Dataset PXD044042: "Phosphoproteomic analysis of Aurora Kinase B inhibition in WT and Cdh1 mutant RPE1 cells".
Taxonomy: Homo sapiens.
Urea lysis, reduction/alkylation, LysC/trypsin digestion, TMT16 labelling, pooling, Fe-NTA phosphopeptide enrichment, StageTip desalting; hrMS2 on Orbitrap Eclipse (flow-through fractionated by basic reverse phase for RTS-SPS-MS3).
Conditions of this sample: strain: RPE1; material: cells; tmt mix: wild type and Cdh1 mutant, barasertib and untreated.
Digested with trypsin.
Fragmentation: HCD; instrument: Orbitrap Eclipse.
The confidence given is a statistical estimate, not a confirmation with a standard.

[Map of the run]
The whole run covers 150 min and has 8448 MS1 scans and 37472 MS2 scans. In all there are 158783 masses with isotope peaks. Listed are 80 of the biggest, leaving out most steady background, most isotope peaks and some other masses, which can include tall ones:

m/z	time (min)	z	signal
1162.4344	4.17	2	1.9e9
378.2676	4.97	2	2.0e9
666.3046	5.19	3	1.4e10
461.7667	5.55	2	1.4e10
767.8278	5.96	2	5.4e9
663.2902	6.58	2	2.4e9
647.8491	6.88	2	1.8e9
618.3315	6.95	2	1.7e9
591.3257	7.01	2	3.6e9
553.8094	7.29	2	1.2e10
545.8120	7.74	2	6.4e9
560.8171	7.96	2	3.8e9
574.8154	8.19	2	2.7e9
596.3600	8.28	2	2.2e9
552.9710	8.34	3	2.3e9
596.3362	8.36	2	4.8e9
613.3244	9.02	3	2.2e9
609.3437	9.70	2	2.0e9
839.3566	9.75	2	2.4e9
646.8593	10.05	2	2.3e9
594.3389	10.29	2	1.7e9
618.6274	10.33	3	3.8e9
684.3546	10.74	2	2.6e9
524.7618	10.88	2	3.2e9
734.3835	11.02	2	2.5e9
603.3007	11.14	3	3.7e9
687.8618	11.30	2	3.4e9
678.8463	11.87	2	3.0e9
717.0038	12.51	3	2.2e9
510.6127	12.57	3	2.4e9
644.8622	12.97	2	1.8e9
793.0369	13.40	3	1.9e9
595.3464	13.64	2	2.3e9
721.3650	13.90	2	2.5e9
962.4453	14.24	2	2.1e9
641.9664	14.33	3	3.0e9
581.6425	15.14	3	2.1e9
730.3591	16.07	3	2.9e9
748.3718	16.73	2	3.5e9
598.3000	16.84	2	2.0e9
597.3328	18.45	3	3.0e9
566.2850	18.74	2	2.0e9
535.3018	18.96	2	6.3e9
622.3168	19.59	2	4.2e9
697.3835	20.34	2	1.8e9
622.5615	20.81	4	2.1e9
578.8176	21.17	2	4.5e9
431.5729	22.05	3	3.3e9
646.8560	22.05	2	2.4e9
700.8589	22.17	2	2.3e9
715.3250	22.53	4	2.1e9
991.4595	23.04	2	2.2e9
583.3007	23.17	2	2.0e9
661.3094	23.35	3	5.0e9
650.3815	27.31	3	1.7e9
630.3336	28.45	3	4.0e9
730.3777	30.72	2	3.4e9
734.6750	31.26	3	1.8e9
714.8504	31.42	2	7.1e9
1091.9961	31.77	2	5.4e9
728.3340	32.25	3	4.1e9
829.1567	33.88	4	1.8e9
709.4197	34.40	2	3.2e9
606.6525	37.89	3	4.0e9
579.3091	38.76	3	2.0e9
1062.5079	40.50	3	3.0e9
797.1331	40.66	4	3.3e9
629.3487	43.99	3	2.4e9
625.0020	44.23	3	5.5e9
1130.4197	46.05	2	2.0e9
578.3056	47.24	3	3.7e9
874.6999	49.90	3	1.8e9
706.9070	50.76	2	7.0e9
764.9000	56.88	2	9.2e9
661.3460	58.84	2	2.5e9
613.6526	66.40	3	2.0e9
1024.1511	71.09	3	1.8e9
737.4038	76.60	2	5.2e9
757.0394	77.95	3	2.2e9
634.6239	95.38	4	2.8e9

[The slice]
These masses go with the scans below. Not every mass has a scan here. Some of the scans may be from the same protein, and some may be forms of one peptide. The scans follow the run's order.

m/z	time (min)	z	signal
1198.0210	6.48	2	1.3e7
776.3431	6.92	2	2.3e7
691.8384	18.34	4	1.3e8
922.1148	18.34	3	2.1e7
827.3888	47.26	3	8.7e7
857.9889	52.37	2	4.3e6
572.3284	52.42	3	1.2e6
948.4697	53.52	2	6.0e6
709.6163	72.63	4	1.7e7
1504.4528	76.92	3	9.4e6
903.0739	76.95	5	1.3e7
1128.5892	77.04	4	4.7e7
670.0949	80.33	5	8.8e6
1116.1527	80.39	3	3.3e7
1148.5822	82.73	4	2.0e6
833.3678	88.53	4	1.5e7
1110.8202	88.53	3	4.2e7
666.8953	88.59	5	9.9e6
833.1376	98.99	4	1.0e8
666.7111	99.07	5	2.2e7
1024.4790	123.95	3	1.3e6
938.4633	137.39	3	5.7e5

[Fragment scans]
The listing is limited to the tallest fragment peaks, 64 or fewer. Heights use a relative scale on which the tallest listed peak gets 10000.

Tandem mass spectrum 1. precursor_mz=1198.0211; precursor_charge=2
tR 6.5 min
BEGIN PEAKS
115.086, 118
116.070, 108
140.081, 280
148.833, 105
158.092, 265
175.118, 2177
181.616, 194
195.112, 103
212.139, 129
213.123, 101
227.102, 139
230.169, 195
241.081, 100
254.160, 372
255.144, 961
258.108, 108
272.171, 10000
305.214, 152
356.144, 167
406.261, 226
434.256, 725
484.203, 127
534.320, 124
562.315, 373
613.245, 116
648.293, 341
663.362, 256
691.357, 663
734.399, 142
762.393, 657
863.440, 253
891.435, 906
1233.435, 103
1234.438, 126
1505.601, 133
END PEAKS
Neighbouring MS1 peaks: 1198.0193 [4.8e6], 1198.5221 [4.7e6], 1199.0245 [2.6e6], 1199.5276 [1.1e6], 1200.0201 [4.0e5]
Peak labels: 175.118 y1 | 272.171 y2 | 648.293 y6 | 434.256 b1 | 562.315 b2 | 691.357 b3 | 762.393 b4 | 891.435 b5 | 158.092 y1-NH3 | 254.160 y2-H2O | 255.144 y2-NH3 | 406.261 a1 | 534.320 a2 | 663.362 a3 | 734.399 a4 | 863.440 a5 | 227.102 int EP | 258.108 int QE | 356.144 int EPE | 484.203 int PEEQ | 613.245 int PEEQE | 305.214 intact tag
Best match: [TMTpro]-EQEAEPEEQEEDSSSDPR (confidence 0.90)

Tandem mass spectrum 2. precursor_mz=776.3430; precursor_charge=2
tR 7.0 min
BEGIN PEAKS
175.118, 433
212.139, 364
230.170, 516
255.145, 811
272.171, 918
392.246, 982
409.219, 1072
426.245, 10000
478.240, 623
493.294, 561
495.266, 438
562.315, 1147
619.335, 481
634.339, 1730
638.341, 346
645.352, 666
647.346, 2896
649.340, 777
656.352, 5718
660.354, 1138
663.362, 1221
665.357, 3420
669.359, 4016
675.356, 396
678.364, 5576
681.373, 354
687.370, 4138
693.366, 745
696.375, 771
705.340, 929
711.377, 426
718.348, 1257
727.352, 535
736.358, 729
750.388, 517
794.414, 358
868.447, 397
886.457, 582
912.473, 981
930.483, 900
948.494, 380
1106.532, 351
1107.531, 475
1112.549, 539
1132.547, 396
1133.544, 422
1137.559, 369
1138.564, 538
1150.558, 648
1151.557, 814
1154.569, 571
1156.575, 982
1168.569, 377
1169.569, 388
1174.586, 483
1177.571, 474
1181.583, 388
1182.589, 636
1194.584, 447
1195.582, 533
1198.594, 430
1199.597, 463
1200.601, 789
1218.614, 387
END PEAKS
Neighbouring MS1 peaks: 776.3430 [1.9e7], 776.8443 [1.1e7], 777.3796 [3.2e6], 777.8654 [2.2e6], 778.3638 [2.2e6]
Peak labels: 175.118 y1 | 272.171 y2 | 426.245 y4 | 392.246 b1 | 493.294 b2 | 255.145 y2-NH3 | 409.219 y4-NH3 | 495.266 y5-H3PO4 | 693.366 y7-H3PO4 | 794.414 y8-H3PO4 | 562.315 b3-H3PO4 | 663.362 b4-H3PO4 | 727.352 p-H3PO4²⁺
Best match: [TMTpro]-STS[Phospho]TPTS[Phospho]PGPR (confidence 0.90); [TMTpro]-STST[Phospho]PTS[Phospho]PGPR (confidence 0.05)
The site of the modification is ambiguous.

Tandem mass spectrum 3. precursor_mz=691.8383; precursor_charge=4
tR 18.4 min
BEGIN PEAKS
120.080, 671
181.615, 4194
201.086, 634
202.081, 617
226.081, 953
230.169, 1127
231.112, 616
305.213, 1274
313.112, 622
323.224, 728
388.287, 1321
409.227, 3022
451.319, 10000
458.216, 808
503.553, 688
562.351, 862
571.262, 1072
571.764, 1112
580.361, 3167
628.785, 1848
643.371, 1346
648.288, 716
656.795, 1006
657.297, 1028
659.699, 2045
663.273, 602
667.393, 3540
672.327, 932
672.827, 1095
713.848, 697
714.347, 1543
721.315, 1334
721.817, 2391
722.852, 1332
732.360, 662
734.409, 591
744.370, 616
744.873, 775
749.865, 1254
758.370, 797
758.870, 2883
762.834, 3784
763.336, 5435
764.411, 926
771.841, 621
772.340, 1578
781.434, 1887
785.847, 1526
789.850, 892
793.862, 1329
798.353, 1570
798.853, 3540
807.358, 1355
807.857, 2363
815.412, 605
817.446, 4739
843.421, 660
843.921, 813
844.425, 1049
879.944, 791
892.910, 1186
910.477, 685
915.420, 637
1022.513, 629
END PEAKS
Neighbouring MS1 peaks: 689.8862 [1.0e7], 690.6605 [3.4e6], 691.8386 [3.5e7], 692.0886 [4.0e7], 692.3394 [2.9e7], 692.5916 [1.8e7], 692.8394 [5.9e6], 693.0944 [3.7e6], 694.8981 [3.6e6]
Peak labels: 451.319 y1 | 580.361 y2 | 667.393 y3 | 781.434 y4 | 910.477 y5 | 734.409 b4 | 915.420 b5 | 458.216 b5²⁺ | 571.262 b7²⁺ | 656.795 b9²⁺ | 721.315 b10²⁺ | 771.841 b11²⁺ | 807.358 b12²⁺ | 562.351 y2-H2O | 764.411 y4-NH3 | 817.446 b5-H3PO4 | 409.227 b5-H3PO4²⁺ | 672.327 b10-H3PO4²⁺ | 722.852 b11-H3PO4²⁺ | 762.834 b11-H2O²⁺ | 758.370 b12-H3PO4²⁺ | 798.353 b12-H2O²⁺ | 843.421 b14-H3PO4²⁺ | 201.086 int AE | 202.081 int NS | 305.213 intact tag | 571.764 b7²⁺ M+1 | 657.297 b9²⁺ M+1 | 672.827 b10-H3PO4²⁺ M+1 | 763.336 b11-H2O²⁺ M+1 | 807.857 b12²⁺ M+1 | 843.921 b14-H3PO4²⁺ M+1 | 844.425 b14-H3PO4²⁺ M+2
Best match: [TMTpro]-TGRDT[Phospho]PENGETAIGAENSEK[TMTpro] (confidence 0.95)

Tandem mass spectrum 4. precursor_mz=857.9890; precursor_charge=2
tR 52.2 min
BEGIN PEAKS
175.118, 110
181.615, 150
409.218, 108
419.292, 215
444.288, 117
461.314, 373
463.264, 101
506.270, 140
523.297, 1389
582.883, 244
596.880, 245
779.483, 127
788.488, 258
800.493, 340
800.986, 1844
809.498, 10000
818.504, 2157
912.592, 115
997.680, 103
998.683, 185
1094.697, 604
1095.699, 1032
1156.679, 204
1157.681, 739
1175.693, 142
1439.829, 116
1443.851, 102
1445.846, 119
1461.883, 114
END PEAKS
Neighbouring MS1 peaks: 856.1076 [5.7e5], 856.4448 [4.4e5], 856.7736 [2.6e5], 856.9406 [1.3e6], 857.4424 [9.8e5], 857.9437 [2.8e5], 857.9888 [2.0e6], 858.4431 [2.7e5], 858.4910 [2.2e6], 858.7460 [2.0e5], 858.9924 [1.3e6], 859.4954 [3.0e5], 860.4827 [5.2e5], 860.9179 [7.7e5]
Peak labels: 175.118 y1 | 523.297 y5 | 461.314 b1 | 912.592 b5 | 409.218 y4-NH3 | 506.270 y5-NH3 | 1156.679 y11-H3PO4 | 1094.697 b7-H3PO4
Best match: [TMTpro]-RPILQLS[Phospho]PPGPR (confidence 0.90)

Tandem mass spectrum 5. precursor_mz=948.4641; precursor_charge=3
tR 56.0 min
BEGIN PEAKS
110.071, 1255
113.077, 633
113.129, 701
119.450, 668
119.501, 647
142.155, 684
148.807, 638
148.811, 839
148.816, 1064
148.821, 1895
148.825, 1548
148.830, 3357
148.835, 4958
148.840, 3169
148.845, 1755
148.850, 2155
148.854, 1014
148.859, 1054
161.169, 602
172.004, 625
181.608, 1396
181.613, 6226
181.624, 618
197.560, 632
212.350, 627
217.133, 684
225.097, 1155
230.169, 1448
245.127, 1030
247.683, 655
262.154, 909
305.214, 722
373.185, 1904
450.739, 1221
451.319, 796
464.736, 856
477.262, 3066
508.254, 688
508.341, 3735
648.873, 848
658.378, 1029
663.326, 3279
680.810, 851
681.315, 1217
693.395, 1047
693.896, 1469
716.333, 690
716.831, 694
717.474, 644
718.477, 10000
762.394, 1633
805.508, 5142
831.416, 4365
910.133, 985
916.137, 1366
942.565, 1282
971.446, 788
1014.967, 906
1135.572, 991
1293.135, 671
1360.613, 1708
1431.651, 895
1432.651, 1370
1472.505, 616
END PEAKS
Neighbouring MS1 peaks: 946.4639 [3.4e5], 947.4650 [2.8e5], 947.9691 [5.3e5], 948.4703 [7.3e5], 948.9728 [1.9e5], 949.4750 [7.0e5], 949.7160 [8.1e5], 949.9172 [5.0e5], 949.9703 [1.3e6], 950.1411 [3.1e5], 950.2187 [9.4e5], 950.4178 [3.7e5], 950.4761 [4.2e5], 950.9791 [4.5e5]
Peak labels: 451.319 y1 | 508.341 y2 | 718.477 y4 | 805.508 y5 | 942.565 y6 | 693.395 y10²⁺ | 477.262 b2 | 663.326 b4 | 762.394 b5 | 648.873 y9-H2O²⁺ | 831.416 b6-H3PO4 | 1360.613 b11-H3PO4 | 1431.651 b12-H3PO4 | 373.185 int PFQ | 110.071 H immonium | 305.214 intact tag | 693.896 y10²⁺ M+1 | 1432.651 b12-H3PO4 M+1
Best match: [TMTpro]-GDGEVS[Phospho]PSTEDAPFQHSPLGK[TMTpro] (confidence 0.98)

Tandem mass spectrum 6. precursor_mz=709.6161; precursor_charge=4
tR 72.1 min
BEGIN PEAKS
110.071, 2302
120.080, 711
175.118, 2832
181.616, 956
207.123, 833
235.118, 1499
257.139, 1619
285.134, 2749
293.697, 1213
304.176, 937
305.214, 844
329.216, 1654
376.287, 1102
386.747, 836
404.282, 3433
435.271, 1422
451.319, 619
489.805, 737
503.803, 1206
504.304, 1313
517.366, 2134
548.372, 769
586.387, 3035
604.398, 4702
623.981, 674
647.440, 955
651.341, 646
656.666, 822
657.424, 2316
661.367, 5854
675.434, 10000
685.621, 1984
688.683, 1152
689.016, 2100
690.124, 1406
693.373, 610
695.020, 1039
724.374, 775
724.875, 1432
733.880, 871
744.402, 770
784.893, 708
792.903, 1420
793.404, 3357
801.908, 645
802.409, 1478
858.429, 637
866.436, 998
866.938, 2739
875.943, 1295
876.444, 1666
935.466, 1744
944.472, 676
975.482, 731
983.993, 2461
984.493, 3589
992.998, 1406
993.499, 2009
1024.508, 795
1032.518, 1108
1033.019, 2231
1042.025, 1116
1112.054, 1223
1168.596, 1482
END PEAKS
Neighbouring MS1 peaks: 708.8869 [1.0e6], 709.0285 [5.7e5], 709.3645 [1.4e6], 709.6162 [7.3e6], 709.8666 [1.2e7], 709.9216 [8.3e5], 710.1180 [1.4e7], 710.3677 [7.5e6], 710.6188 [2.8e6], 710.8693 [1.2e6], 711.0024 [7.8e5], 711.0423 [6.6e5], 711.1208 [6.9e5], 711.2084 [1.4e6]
Peak labels: 175.118 y1 | 435.271 y3 | 661.367 y5 | 404.282 b1 | 517.366 b2 | 604.398 b3 | 675.434 b4 | 503.803 b7²⁺ | 744.402 y6-H3PO4 | 724.374 y12-H3PO4²⁺ | 792.903 y13-H3PO4²⁺ | 866.436 y14-H3PO4²⁺ | 586.387 b3-H2O | 657.424 b4-H2O | 376.287 a1 | 647.440 a4 | 207.123 int PH-CO | 235.118 int PH | 257.139 int HF-CO | 285.134 int HF | 110.071 H immonium | 120.080 F immonium | 305.214 intact tag | 504.304 b7²⁺ M+1
Best match: [TMTpro]-VLSAPPHFHFGQTNRT[Phospho]PEFLR (confidence 0.95)

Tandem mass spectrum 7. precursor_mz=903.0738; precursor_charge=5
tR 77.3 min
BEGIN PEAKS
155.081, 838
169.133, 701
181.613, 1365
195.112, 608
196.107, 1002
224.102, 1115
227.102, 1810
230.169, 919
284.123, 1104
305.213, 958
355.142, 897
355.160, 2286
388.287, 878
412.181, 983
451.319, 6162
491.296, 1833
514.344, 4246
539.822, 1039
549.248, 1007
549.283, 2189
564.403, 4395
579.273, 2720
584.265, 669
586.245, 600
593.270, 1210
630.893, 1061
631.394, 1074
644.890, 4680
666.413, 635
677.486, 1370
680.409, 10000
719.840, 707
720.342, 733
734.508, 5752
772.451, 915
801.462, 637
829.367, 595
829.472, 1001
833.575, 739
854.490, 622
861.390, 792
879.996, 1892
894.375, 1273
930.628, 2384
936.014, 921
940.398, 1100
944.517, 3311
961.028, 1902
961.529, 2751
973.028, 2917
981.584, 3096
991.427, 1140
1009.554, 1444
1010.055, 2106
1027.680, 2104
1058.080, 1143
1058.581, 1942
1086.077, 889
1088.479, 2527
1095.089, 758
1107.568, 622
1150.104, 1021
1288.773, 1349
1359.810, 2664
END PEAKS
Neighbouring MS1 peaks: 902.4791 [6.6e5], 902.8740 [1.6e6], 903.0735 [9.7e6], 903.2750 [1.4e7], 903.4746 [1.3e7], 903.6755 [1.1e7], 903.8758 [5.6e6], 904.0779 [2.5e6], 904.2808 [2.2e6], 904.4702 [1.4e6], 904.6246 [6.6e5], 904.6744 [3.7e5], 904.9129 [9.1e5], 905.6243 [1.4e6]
Peak labels: 451.319 y1 | 564.403 y2 | 677.486 y3 | 734.508 y4 | 833.575 y5 | 930.628 y6 | 1027.680 y7 | 514.344 y7²⁺ | 549.283 b2 | 981.584 b3 | 491.296 b3²⁺ | 539.822 b4²⁺ | 1288.773 b6 | 644.890 b6²⁺ | 1359.810 b7 | 680.409 b7²⁺ | 772.451 b9²⁺ | 829.472 b11²⁺ | 879.996 b12²⁺ | 944.517 b13²⁺ | 973.028 b14²⁺ | 1086.077 b16²⁺ | 1150.104 b17²⁺ | 961.028 y16-H3PO4²⁺ | 1009.554 y17-H3PO4²⁺ | 1058.080 y18-H3PO4²⁺ | 155.081 int GP | 195.112 int PP | 227.102 int PE | 284.123 int EGP | 355.142 int PPC[Carbamidomethyl] | 355.160 int PEQ | 412.181 int GPEQ | 549.248 int PPPPC[Carbamidomethyl] | 305.213 intact tag | 961.529 y16-H3PO4²⁺ M+1 | 1010.055 y17-H3PO4²⁺ M+1 | 1058.581 y18-H3PO4²⁺ M+1
Best match: [TMTpro]-EDK[TMTpro]PPLAPSGGTEGPEQPPPPC[Carbamidomethyl]PSQTGS[Phospho]PPVGLIK[TMTpro] (confidence 0.60); [TMTpro]-EDK[TMTpro]PPLAPSGGTEGPEQPPPPC[Carbamidomethyl]PS[Phospho]QTGSPPVGLIK[TMTpro] (confidence 0.20); [TMTpro]-EDK[TMTpro]PPLAPSGGTEGPEQPPPPC[Carbamidomethyl]PSQT[Phospho]GSPPVGLIK[TMTpro] (confidence 0.20)
The site of the modification is ambiguous.

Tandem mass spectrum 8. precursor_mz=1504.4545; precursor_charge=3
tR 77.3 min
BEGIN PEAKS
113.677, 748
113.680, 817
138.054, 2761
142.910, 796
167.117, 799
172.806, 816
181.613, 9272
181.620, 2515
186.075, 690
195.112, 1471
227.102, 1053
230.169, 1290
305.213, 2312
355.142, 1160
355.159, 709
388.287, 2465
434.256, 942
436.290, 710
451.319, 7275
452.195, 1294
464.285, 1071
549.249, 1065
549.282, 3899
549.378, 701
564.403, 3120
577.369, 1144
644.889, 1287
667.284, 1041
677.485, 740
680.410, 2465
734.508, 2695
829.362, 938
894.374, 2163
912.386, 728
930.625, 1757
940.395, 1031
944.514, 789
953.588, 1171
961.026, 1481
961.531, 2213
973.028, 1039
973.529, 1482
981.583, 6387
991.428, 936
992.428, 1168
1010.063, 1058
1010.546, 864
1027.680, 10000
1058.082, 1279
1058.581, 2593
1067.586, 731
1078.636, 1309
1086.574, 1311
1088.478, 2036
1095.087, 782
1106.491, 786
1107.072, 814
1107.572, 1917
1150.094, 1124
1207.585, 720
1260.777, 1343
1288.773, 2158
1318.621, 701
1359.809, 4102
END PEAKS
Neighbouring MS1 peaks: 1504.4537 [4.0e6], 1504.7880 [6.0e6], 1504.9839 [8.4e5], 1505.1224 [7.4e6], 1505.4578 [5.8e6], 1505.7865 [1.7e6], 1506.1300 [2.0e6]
Peak labels: 451.319 y1 | 564.403 y2 | 677.485 y3 | 734.508 y4 | 930.625 y6 | 1027.680 y7 | 1107.072 y18²⁺ | 434.256 b1 | 549.282 b2 | 981.583 b3 | 1078.636 b4 | 1288.773 b6 | 644.889 b6²⁺ | 1359.809 b7 | 680.410 b7²⁺ | 944.514 b13²⁺ | 973.028 b14²⁺ | 1150.094 b17²⁺ | 577.369 y9-H3PO4²⁺ | 961.026 y16-H3PO4²⁺ | 1058.082 y18-H3PO4²⁺ | 953.588 a3 | 1260.777 a6 | 167.117 int PP-CO | 195.112 int PP | 227.102 int PE | 355.142 int PPC[Carbamidomethyl] | 355.159 int PEQ | 452.195 int PPPC[Carbamidomethyl] | 464.285 int PPVGL | 549.249 int PPPPC[Carbamidomethyl] | 667.284 int PPC[Carbamidomethyl]PSQ | 305.213 intact tag | 961.531 y16-H3PO4²⁺ M+1 | 973.529 b14²⁺ M+1 | 1058.581 y18-H3PO4²⁺ M+1 | 1107.572 y18²⁺ M+1
Best match: [TMTpro]-EDK[TMTpro]PPLAPSGGTEGPEQPPPPC[Carbamidomethyl]PSQTGS[Phospho]PPVGLIK[TMTpro] (confidence 0.80); [TMTpro]-EDK[TMTpro]PPLAPSGGTEGPEQPPPPC[Carbamidomethyl]PSQT[Phospho]GSPPVGLIK[TMTpro] (confidence 0.10); [TMTpro]-EDK[TMTpro]PPLAPSGGTEGPEQPPPPC[Carbamidomethyl]PS[Phospho]QTGSPPVGLIK[TMTpro] (confidence 0.05)
The site of the modification is ambiguous.

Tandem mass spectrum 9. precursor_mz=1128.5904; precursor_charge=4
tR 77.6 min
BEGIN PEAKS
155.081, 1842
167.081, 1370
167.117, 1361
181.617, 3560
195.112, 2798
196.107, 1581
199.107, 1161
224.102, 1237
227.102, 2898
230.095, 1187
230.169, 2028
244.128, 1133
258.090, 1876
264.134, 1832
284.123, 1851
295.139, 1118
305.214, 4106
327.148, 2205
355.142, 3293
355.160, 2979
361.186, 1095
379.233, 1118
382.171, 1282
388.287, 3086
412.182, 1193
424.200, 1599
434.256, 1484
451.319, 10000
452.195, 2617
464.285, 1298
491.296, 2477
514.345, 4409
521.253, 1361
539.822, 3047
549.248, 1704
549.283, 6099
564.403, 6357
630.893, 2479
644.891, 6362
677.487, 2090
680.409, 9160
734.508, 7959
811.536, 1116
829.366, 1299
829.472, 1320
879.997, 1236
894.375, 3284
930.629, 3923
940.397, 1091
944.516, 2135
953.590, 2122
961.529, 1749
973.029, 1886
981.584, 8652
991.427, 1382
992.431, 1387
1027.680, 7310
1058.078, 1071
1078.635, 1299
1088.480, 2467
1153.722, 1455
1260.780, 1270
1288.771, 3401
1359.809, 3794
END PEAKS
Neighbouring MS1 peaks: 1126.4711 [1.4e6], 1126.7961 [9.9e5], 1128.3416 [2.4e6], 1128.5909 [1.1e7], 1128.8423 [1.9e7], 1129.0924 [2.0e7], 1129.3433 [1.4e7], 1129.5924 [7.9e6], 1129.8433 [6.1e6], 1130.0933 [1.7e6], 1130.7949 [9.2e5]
Peak labels: 451.319 y1 | 564.403 y2 | 677.487 y3 | 734.508 y4 | 930.629 y6 | 1027.680 y7 | 514.345 y7²⁺ | 434.256 b1 | 549.283 b2 | 981.584 b3 | 491.296 b3²⁺ | 1078.635 b4 | 539.822 b4²⁺ | 1288.771 b6 | 644.891 b6²⁺ | 1359.809 b7 | 680.409 b7²⁺ | 829.472 b11²⁺ | 879.997 b12²⁺ | 944.516 b13²⁺ | 973.029 b14²⁺ | 1153.722 y9-H3PO4 | 1058.078 y18-H3PO4²⁺ | 953.590 a3 | 1260.780 a6 | 155.081 int GP | 167.117 int PP-CO | 195.112 int PP | 199.107 int PE-CO | 227.102 int PE | 230.095 int PC[Carbamidomethyl]-CO | 258.090 int PC[Carbamidomethyl] | 284.123 int EGP | 355.142 int PPC[Carbamidomethyl] | 355.160 int PEQ | 379.233 int PPLA | 412.182 int GPEQ | 452.195 int PPPC[Carbamidomethyl] | 464.285 int PPVGL | 549.248 int PPPPC[Carbamidomethyl] | 305.214 intact tag
Best match: [TMTpro]-EDK[TMTpro]PPLAPSGGTEGPEQPPPPC[Carbamidomethyl]PSQTGS[Phospho]PPVGLIK[TMTpro] (confidence 0.90)

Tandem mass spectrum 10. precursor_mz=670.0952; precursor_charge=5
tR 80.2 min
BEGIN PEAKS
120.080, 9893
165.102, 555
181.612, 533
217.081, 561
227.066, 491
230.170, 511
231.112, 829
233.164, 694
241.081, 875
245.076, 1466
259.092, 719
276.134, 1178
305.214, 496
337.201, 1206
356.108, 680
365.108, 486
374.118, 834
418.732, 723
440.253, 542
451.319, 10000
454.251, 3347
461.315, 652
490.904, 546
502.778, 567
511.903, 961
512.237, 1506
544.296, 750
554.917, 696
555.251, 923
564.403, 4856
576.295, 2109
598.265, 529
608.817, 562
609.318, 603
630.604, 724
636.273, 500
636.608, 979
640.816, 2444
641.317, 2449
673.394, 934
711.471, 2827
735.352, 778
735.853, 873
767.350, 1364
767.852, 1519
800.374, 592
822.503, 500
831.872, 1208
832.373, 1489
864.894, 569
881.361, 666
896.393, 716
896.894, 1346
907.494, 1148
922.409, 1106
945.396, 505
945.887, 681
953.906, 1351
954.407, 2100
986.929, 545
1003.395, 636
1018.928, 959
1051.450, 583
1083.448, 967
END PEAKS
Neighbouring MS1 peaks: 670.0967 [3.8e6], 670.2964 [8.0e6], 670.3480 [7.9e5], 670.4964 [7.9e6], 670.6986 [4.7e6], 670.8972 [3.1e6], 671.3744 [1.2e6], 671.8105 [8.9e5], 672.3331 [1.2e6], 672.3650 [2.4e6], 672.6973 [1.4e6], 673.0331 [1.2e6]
Peak labels: 451.319 y1 | 564.403 y2 | 711.471 y3 | 461.315 b1 | 673.394 b3 | 337.201 b3²⁺ | 418.732 b4²⁺ | 907.494 b5 | 454.251 b5²⁺ | 502.778 b6²⁺ | 576.295 b7²⁺ | 640.816 b8²⁺ | 822.503 y4-NH3 | 217.081 int DE-CO | 227.066 int DE-H2O | 241.081 int EE-H2O | 245.076 int DE | 259.092 int EE | 276.134 int FQ | 356.108 int DEE-H2O | 374.118 int DEE | 120.080 F immonium | 305.214 intact tag | 641.317 b8²⁺ M+1
Best match: [TMTpro]-RPDYAPM[Oxidation]ES[Phospho]S[Phospho]DEEDEEFQFIK[TMTpro] (confidence 0.99)

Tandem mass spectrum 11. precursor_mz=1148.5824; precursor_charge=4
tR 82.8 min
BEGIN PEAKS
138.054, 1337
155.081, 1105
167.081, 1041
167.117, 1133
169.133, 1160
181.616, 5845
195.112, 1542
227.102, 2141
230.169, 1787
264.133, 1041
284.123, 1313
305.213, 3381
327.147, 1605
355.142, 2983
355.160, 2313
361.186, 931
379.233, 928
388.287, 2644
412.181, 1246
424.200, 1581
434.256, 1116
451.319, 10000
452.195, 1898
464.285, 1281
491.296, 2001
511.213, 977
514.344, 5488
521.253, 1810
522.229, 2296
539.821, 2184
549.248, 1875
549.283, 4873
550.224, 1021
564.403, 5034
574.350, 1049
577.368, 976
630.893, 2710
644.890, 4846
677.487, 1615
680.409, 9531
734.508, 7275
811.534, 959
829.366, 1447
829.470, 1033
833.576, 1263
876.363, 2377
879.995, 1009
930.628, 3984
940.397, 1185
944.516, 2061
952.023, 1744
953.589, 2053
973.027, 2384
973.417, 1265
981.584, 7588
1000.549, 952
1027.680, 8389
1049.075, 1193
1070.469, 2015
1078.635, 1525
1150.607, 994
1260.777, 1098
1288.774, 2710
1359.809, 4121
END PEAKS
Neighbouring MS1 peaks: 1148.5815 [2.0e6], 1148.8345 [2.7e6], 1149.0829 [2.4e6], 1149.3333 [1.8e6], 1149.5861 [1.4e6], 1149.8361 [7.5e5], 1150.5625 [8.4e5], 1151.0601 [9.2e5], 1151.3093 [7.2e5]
Peak labels: 451.319 y1 | 564.403 y2 | 677.487 y3 | 734.508 y4 | 833.576 y5 | 930.628 y6 | 1027.680 y7 | 514.344 y7²⁺ | 434.256 b1 | 549.283 b2 | 981.584 b3 | 491.296 b3²⁺ | 1078.635 b4 | 539.821 b4²⁺ | 1288.774 b6 | 644.890 b6²⁺ | 1359.809 b7 | 680.409 b7²⁺ | 829.470 b11²⁺ | 879.995 b12²⁺ | 944.516 b13²⁺ | 973.027 b14²⁺ | 577.368 y9-H3PO4²⁺ | 953.589 a3 | 1260.777 a6 | 155.081 int GP | 167.117 int PP-CO | 195.112 int PP | 227.102 int PE | 284.123 int EGP | 355.142 int PPC[Carbamidomethyl] | 355.160 int PEQ | 379.233 int PPLA | 412.181 int GPEQ | 452.195 int PPPC[Carbamidomethyl] | 464.285 int PPVGL | 549.248 int PPPPC[Carbamidomethyl] | 305.213 intact tag
Best match: [TMTpro]-EDK[TMTpro]PPLAPSGGTEGPEQPPPPC[Carbamidomethyl]PSQT[Phospho]GS[Phospho]PPVGLIK[TMTpro] (confidence 0.50); [TMTpro]-EDK[TMTpro]PPLAPSGGTEGPEQPPPPC[Carbamidomethyl]PS[Phospho]QTGS[Phospho]PPVGLIK[TMTpro] (confidence 0.45)
The site of the modification is ambiguous.

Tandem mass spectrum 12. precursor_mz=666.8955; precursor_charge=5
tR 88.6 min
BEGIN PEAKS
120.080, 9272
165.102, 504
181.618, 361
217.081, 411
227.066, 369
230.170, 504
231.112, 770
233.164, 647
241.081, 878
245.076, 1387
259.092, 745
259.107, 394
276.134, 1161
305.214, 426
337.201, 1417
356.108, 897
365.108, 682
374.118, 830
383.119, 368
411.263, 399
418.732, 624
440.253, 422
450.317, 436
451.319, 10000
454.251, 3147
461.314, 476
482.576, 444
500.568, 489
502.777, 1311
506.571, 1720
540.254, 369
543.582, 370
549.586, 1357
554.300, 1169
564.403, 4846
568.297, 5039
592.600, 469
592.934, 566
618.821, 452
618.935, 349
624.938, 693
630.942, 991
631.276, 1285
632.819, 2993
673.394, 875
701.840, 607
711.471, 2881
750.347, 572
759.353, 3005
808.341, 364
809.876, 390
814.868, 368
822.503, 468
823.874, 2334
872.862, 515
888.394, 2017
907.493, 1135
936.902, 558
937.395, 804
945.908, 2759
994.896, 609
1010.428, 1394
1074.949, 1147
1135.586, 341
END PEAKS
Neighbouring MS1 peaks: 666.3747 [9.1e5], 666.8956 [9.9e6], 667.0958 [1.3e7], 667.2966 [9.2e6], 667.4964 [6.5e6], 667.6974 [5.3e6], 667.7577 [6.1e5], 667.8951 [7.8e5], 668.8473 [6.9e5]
Relative to scan 10, the neutral mass is about 16.00 Da lighter. The peaks in common include scan 10's b3²⁺, b4²⁺, b5, b5²⁺, b6²⁺, y1, y2 and y3. Shifted by that mass, divided by the ion's charge: that scan's b7²⁺ to 568.297, b8²⁺ to 632.819.
Peak labels: 451.319 y1 | 564.403 y2 | 711.471 y3 | 461.314 b1 | 673.394 b3 | 337.201 b3²⁺ | 418.732 b4²⁺ | 907.493 b5 | 454.251 b5²⁺ | 502.777 b6²⁺ | 1135.586 b7 | 568.297 b7²⁺ | 632.819 b8²⁺ | 822.503 y4-NH3 | 808.341 b11-H3PO4²⁺ | 872.862 b12-H3PO4²⁺ | 994.896 b14-H3PO4²⁺ | 217.081 int DE-CO | 227.066 int DE-H2O | 241.081 int EE-H2O | 245.076 int DE | 259.092 int EE | 276.134 int FQ | 356.108 int DEE-H2O | 374.118 int DEE | 120.080 F immonium | 305.214 intact tag
Best match: [TMTpro]-RPDYAPMES[Phospho]S[Phospho]DEEDEEFQFIK[TMTpro] (confidence 0.99)

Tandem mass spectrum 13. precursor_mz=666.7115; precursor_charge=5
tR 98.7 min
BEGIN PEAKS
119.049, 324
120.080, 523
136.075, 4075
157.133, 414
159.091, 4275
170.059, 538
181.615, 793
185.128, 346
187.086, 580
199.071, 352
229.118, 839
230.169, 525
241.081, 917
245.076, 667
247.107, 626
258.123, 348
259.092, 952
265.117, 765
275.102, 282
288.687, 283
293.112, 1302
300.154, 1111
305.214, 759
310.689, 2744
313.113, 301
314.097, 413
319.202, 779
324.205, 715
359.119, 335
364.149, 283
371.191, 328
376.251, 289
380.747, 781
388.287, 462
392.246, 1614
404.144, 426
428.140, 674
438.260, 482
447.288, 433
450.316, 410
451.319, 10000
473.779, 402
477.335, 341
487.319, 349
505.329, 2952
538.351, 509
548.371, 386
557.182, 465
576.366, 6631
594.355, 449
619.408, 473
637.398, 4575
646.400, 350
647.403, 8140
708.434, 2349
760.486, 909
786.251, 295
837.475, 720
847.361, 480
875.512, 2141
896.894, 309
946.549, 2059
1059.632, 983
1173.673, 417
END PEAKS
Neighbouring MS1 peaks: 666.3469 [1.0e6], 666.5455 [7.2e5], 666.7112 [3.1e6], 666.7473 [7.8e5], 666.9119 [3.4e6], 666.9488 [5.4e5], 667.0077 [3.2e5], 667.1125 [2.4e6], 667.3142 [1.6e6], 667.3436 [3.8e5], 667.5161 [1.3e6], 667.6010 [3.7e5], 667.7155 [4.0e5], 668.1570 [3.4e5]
Peak labels: 451.319 y1 | 637.398 y2 | 319.202 y2²⁺ | 708.434 y3 | 837.475 y4 | 392.246 b1 | 505.329 b2 | 576.366 b3 | 647.403 b4 | 760.486 b5 | 875.512 b6 | 946.549 b7 | 1059.632 b8 | 1173.673 b9 | 310.689 y2-NH3²⁺ | 487.319 b2-H2O | 477.335 a2 | 548.371 a3 | 619.408 a4 | 157.133 int LA-CO | 185.128 int LA | 229.118 int LD | 241.081 int EE-H2O | 245.076 int DE | 258.123 int AW | 259.092 int EE | 300.154 int ALD | 359.119 int DEN | 371.191 int AALD | 136.075 Y immonium | 159.091 W immonium | 305.214 intact tag
Best match: [TMTpro]-SLAALDALNTDDENDEEEY[Phospho]EAWK[TMTpro] (confidence 0.70); [TMTpro]-SLAALDALNT[Phospho]DDENDEEEYEAWK[TMTpro] (confidence 0.30)
The site of the modification is ambiguous.

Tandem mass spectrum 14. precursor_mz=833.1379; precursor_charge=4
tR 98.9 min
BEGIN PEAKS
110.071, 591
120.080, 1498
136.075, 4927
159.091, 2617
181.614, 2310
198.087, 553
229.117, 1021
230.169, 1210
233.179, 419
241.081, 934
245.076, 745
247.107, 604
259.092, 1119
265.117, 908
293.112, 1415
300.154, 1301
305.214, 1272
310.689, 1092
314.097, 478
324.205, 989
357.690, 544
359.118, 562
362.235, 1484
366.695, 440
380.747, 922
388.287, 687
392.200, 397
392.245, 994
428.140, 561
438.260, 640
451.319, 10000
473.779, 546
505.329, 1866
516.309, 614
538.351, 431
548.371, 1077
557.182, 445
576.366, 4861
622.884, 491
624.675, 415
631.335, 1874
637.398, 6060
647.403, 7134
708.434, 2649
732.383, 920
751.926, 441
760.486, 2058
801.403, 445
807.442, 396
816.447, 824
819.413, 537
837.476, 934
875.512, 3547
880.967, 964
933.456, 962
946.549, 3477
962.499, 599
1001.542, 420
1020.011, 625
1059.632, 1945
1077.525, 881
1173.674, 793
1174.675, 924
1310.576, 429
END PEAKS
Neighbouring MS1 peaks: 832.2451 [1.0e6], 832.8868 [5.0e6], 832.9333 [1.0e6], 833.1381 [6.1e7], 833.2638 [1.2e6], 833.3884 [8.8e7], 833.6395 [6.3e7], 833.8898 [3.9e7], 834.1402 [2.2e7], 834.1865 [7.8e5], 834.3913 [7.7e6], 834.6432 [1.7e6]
Peak labels: 451.319 y1 | 637.398 y2 | 708.434 y3 | 837.476 y4 | 392.245 b1 | 505.329 b2 | 576.366 b3 | 647.403 b4 | 760.486 b5 | 875.512 b6 | 946.549 b7 | 1059.632 b8 | 1173.674 b9 | 310.689 y2-NH3²⁺ | 548.371 a3 | 229.117 int LD | 241.081 int EE-H2O | 245.076 int DE | 259.092 int EE | 265.117 int EY-CO | 293.112 int EY | 300.154 int ALD | 359.118 int DEN | 136.075 Y immonium | 159.091 W immonium | 305.214 intact tag | 1174.675 b9 M+1
Best match: [TMTpro]-SLAALDALNT[Phospho]DDENDEEEYEAWK[TMTpro] (confidence 0.50); [TMTpro]-SLAALDALNTDDENDEEEY[Phospho]EAWK[TMTpro] (confidence 0.50)
The site of the modification is ambiguous.

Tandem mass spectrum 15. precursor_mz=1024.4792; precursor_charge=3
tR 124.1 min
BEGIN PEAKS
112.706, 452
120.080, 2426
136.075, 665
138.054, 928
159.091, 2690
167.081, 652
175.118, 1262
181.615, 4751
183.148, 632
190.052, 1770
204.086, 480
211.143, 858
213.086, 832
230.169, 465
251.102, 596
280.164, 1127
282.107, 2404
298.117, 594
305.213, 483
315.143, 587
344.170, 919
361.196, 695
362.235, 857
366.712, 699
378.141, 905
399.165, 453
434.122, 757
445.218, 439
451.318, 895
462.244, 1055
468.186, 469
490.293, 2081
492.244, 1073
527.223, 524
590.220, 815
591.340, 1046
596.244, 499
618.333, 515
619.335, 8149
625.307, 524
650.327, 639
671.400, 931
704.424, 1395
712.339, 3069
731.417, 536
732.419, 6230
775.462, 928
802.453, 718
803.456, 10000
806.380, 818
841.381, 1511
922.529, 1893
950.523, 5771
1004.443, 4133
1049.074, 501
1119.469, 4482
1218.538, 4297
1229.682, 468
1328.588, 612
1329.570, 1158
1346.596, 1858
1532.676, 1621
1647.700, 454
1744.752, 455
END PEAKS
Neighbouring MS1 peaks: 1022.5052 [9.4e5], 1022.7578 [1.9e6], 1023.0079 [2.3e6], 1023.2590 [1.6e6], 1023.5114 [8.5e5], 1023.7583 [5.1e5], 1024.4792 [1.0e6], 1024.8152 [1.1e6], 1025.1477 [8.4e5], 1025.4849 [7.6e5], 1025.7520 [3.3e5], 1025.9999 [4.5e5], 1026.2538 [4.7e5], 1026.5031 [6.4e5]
Peak labels: 175.118 y1 | 361.196 y2 | 462.244 y3 | 625.307 y4 | 712.339 y5 | 841.381 y6 | 1004.443 y7 | 1119.469 y8 | 1218.538 y9 | 1346.596 y10 | 1532.676 y11 | 1647.700 y12 | 1744.752 y13 | 362.235 b1 | 490.293 b2 | 619.335 b3 | 732.419 b4 | 803.456 b5 | 950.523 b6 | 344.170 y2-NH3 | 445.218 y3-NH3 | 1328.588 y10-H2O | 1329.570 y10-NH3 | 1229.682 b9-H3PO4 | 591.340 a3 | 704.424 a4 | 775.462 a5 | 922.529 a6 | 183.148 int PL-CO | 211.143 int PL | 213.086 int PD | 251.102 int SY | 315.143 int WQ | 378.141 int PLS[Phospho] | 399.165 int PDW | 527.223 int PDWQ | 590.220 int PLS[Phospho]PD | 120.080 F immonium | 136.075 Y immonium | 159.091 W immonium | 305.213 intact tag
Best match: [TMTpro]-GQELAFPLS[Phospho]PDWQVDYESYTWR (confidence 0.99)

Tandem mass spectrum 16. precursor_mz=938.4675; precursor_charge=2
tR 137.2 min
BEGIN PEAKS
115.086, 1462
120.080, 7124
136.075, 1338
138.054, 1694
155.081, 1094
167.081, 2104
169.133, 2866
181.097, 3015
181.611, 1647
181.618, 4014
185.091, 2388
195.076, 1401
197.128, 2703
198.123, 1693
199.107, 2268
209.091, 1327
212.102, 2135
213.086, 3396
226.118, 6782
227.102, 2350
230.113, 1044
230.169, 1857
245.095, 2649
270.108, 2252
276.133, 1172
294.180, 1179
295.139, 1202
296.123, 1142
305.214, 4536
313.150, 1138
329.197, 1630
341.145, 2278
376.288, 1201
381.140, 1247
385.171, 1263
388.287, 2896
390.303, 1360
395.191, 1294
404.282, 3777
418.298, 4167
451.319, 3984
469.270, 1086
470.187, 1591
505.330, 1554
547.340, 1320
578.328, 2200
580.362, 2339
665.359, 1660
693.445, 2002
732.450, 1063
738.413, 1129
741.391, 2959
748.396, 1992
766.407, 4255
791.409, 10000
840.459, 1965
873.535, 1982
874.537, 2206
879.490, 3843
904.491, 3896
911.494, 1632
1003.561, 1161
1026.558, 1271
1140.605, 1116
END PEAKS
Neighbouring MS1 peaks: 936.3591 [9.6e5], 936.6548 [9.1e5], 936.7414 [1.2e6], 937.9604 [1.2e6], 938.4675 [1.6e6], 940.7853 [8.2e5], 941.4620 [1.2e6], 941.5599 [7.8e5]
Peak labels: no assignments
Best match: no confident match

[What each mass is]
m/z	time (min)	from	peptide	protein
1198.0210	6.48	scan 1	[TMTpro]-EQEAEPEEQEEDSSSDPR	MFAP1
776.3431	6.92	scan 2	[TMTpro]-STS[Phospho]TPTS[Phospho]PGPR (site uncertain)	ATXN2L
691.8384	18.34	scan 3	[TMTpro]-TGRDT[Phospho]PENGETAIGAENSEK[TMTpro]	FNBP4
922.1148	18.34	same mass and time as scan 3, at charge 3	[TMTpro]-TGRDT[Phospho]PENGETAIGAENSEK[TMTpro]	FNBP4
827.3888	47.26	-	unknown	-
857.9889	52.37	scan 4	[TMTpro]-RPILQLS[Phospho]PPGPR	FNBP4
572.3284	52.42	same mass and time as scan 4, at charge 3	[TMTpro]-RPILQLS[Phospho]PPGPR	FNBP4
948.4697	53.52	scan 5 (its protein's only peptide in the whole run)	[TMTpro]-GDGEVS[Phospho]PSTEDAPFQHSPLGK[TMTpro]	MCM3AP (rests on one peptide)
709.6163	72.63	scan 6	[TMTpro]-VLSAPPHFHFGQTNRT[Phospho]PEFLR	EEF1G
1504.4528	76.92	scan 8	[TMTpro]-EDK[TMTpro]PPLAPSGGTEGPEQPPPPC[Carbamidomethyl]PSQTGS[Phospho]PPVGLIK[TMTpro] (site uncertain)	ATXN2L
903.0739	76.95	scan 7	[TMTpro]-EDK[TMTpro]PPLAPSGGTEGPEQPPPPC[Carbamidomethyl]PSQTGS[Phospho]PPVGLIK[TMTpro] (site uncertain)	ATXN2L
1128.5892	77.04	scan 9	[TMTpro]-EDK[TMTpro]PPLAPSGGTEGPEQPPPPC[Carbamidomethyl]PSQTGS[Phospho]PPVGLIK[TMTpro]	ATXN2L
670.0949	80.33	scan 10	[TMTpro]-RPDYAPM[Oxidation]ES[Phospho]S[Phospho]DEEDEEFQFIK[TMTpro]	MFAP1
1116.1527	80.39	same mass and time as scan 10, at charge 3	[TMTpro]-RPDYAPM[Oxidation]ES[Phospho]S[Phospho]DEEDEEFQFIK[TMTpro]	MFAP1
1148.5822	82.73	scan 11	[TMTpro]-EDK[TMTpro]PPLAPSGGTEGPEQPPPPC[Carbamidomethyl]PSQT[Phospho]GS[Phospho]PPVGLIK[TMTpro] (site uncertain)	ATXN2L
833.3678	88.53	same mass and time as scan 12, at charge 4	[TMTpro]-RPDYAPMES[Phospho]S[Phospho]DEEDEEFQFIK[TMTpro]	MFAP1
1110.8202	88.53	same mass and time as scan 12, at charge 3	[TMTpro]-RPDYAPMES[Phospho]S[Phospho]DEEDEEFQFIK[TMTpro]	MFAP1
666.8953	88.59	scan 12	[TMTpro]-RPDYAPMES[Phospho]S[Phospho]DEEDEEFQFIK[TMTpro]	MFAP1
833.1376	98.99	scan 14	[TMTpro]-SLAALDALNT[Phospho]DDENDEEEYEAWK[TMTpro] (site uncertain)	MFAP1
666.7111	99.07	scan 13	[TMTpro]-SLAALDALNTDDENDEEEY[Phospho]EAWK[TMTpro] (site uncertain)	MFAP1
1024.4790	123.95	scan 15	[TMTpro]-GQELAFPLS[Phospho]PDWQVDYESYTWR	EEF1G
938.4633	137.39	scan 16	unknown	-

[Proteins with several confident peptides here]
- Scans 1, 10, 12, 13 and 14: 3 peptides of Microfibrillar-associated protein 1 (MFAP1, P55081). These scans cover residues 44-64, 68-85 and 258-280 of its 439 residues.
- Scans 2, 7, 8, 9 and 11: 2 peptides of Ataxin-2-like protein (ATXN2L, Q8WWM7). These scans cover residues 607-641 and 678-688 of its 1075 residues.
- Scans 3 and 4: 2 peptides of Formin-binding protein 4 (FNBP4, Q8N3X1). These scans cover residues 12-23 and 475-494 of its 1017 residues.
- Scans 6 and 15: 2 peptides of Elongation factor 1-gamma (EEF1G, P26641). These scans cover residues 31-51 and 379-400 of its 437 residues.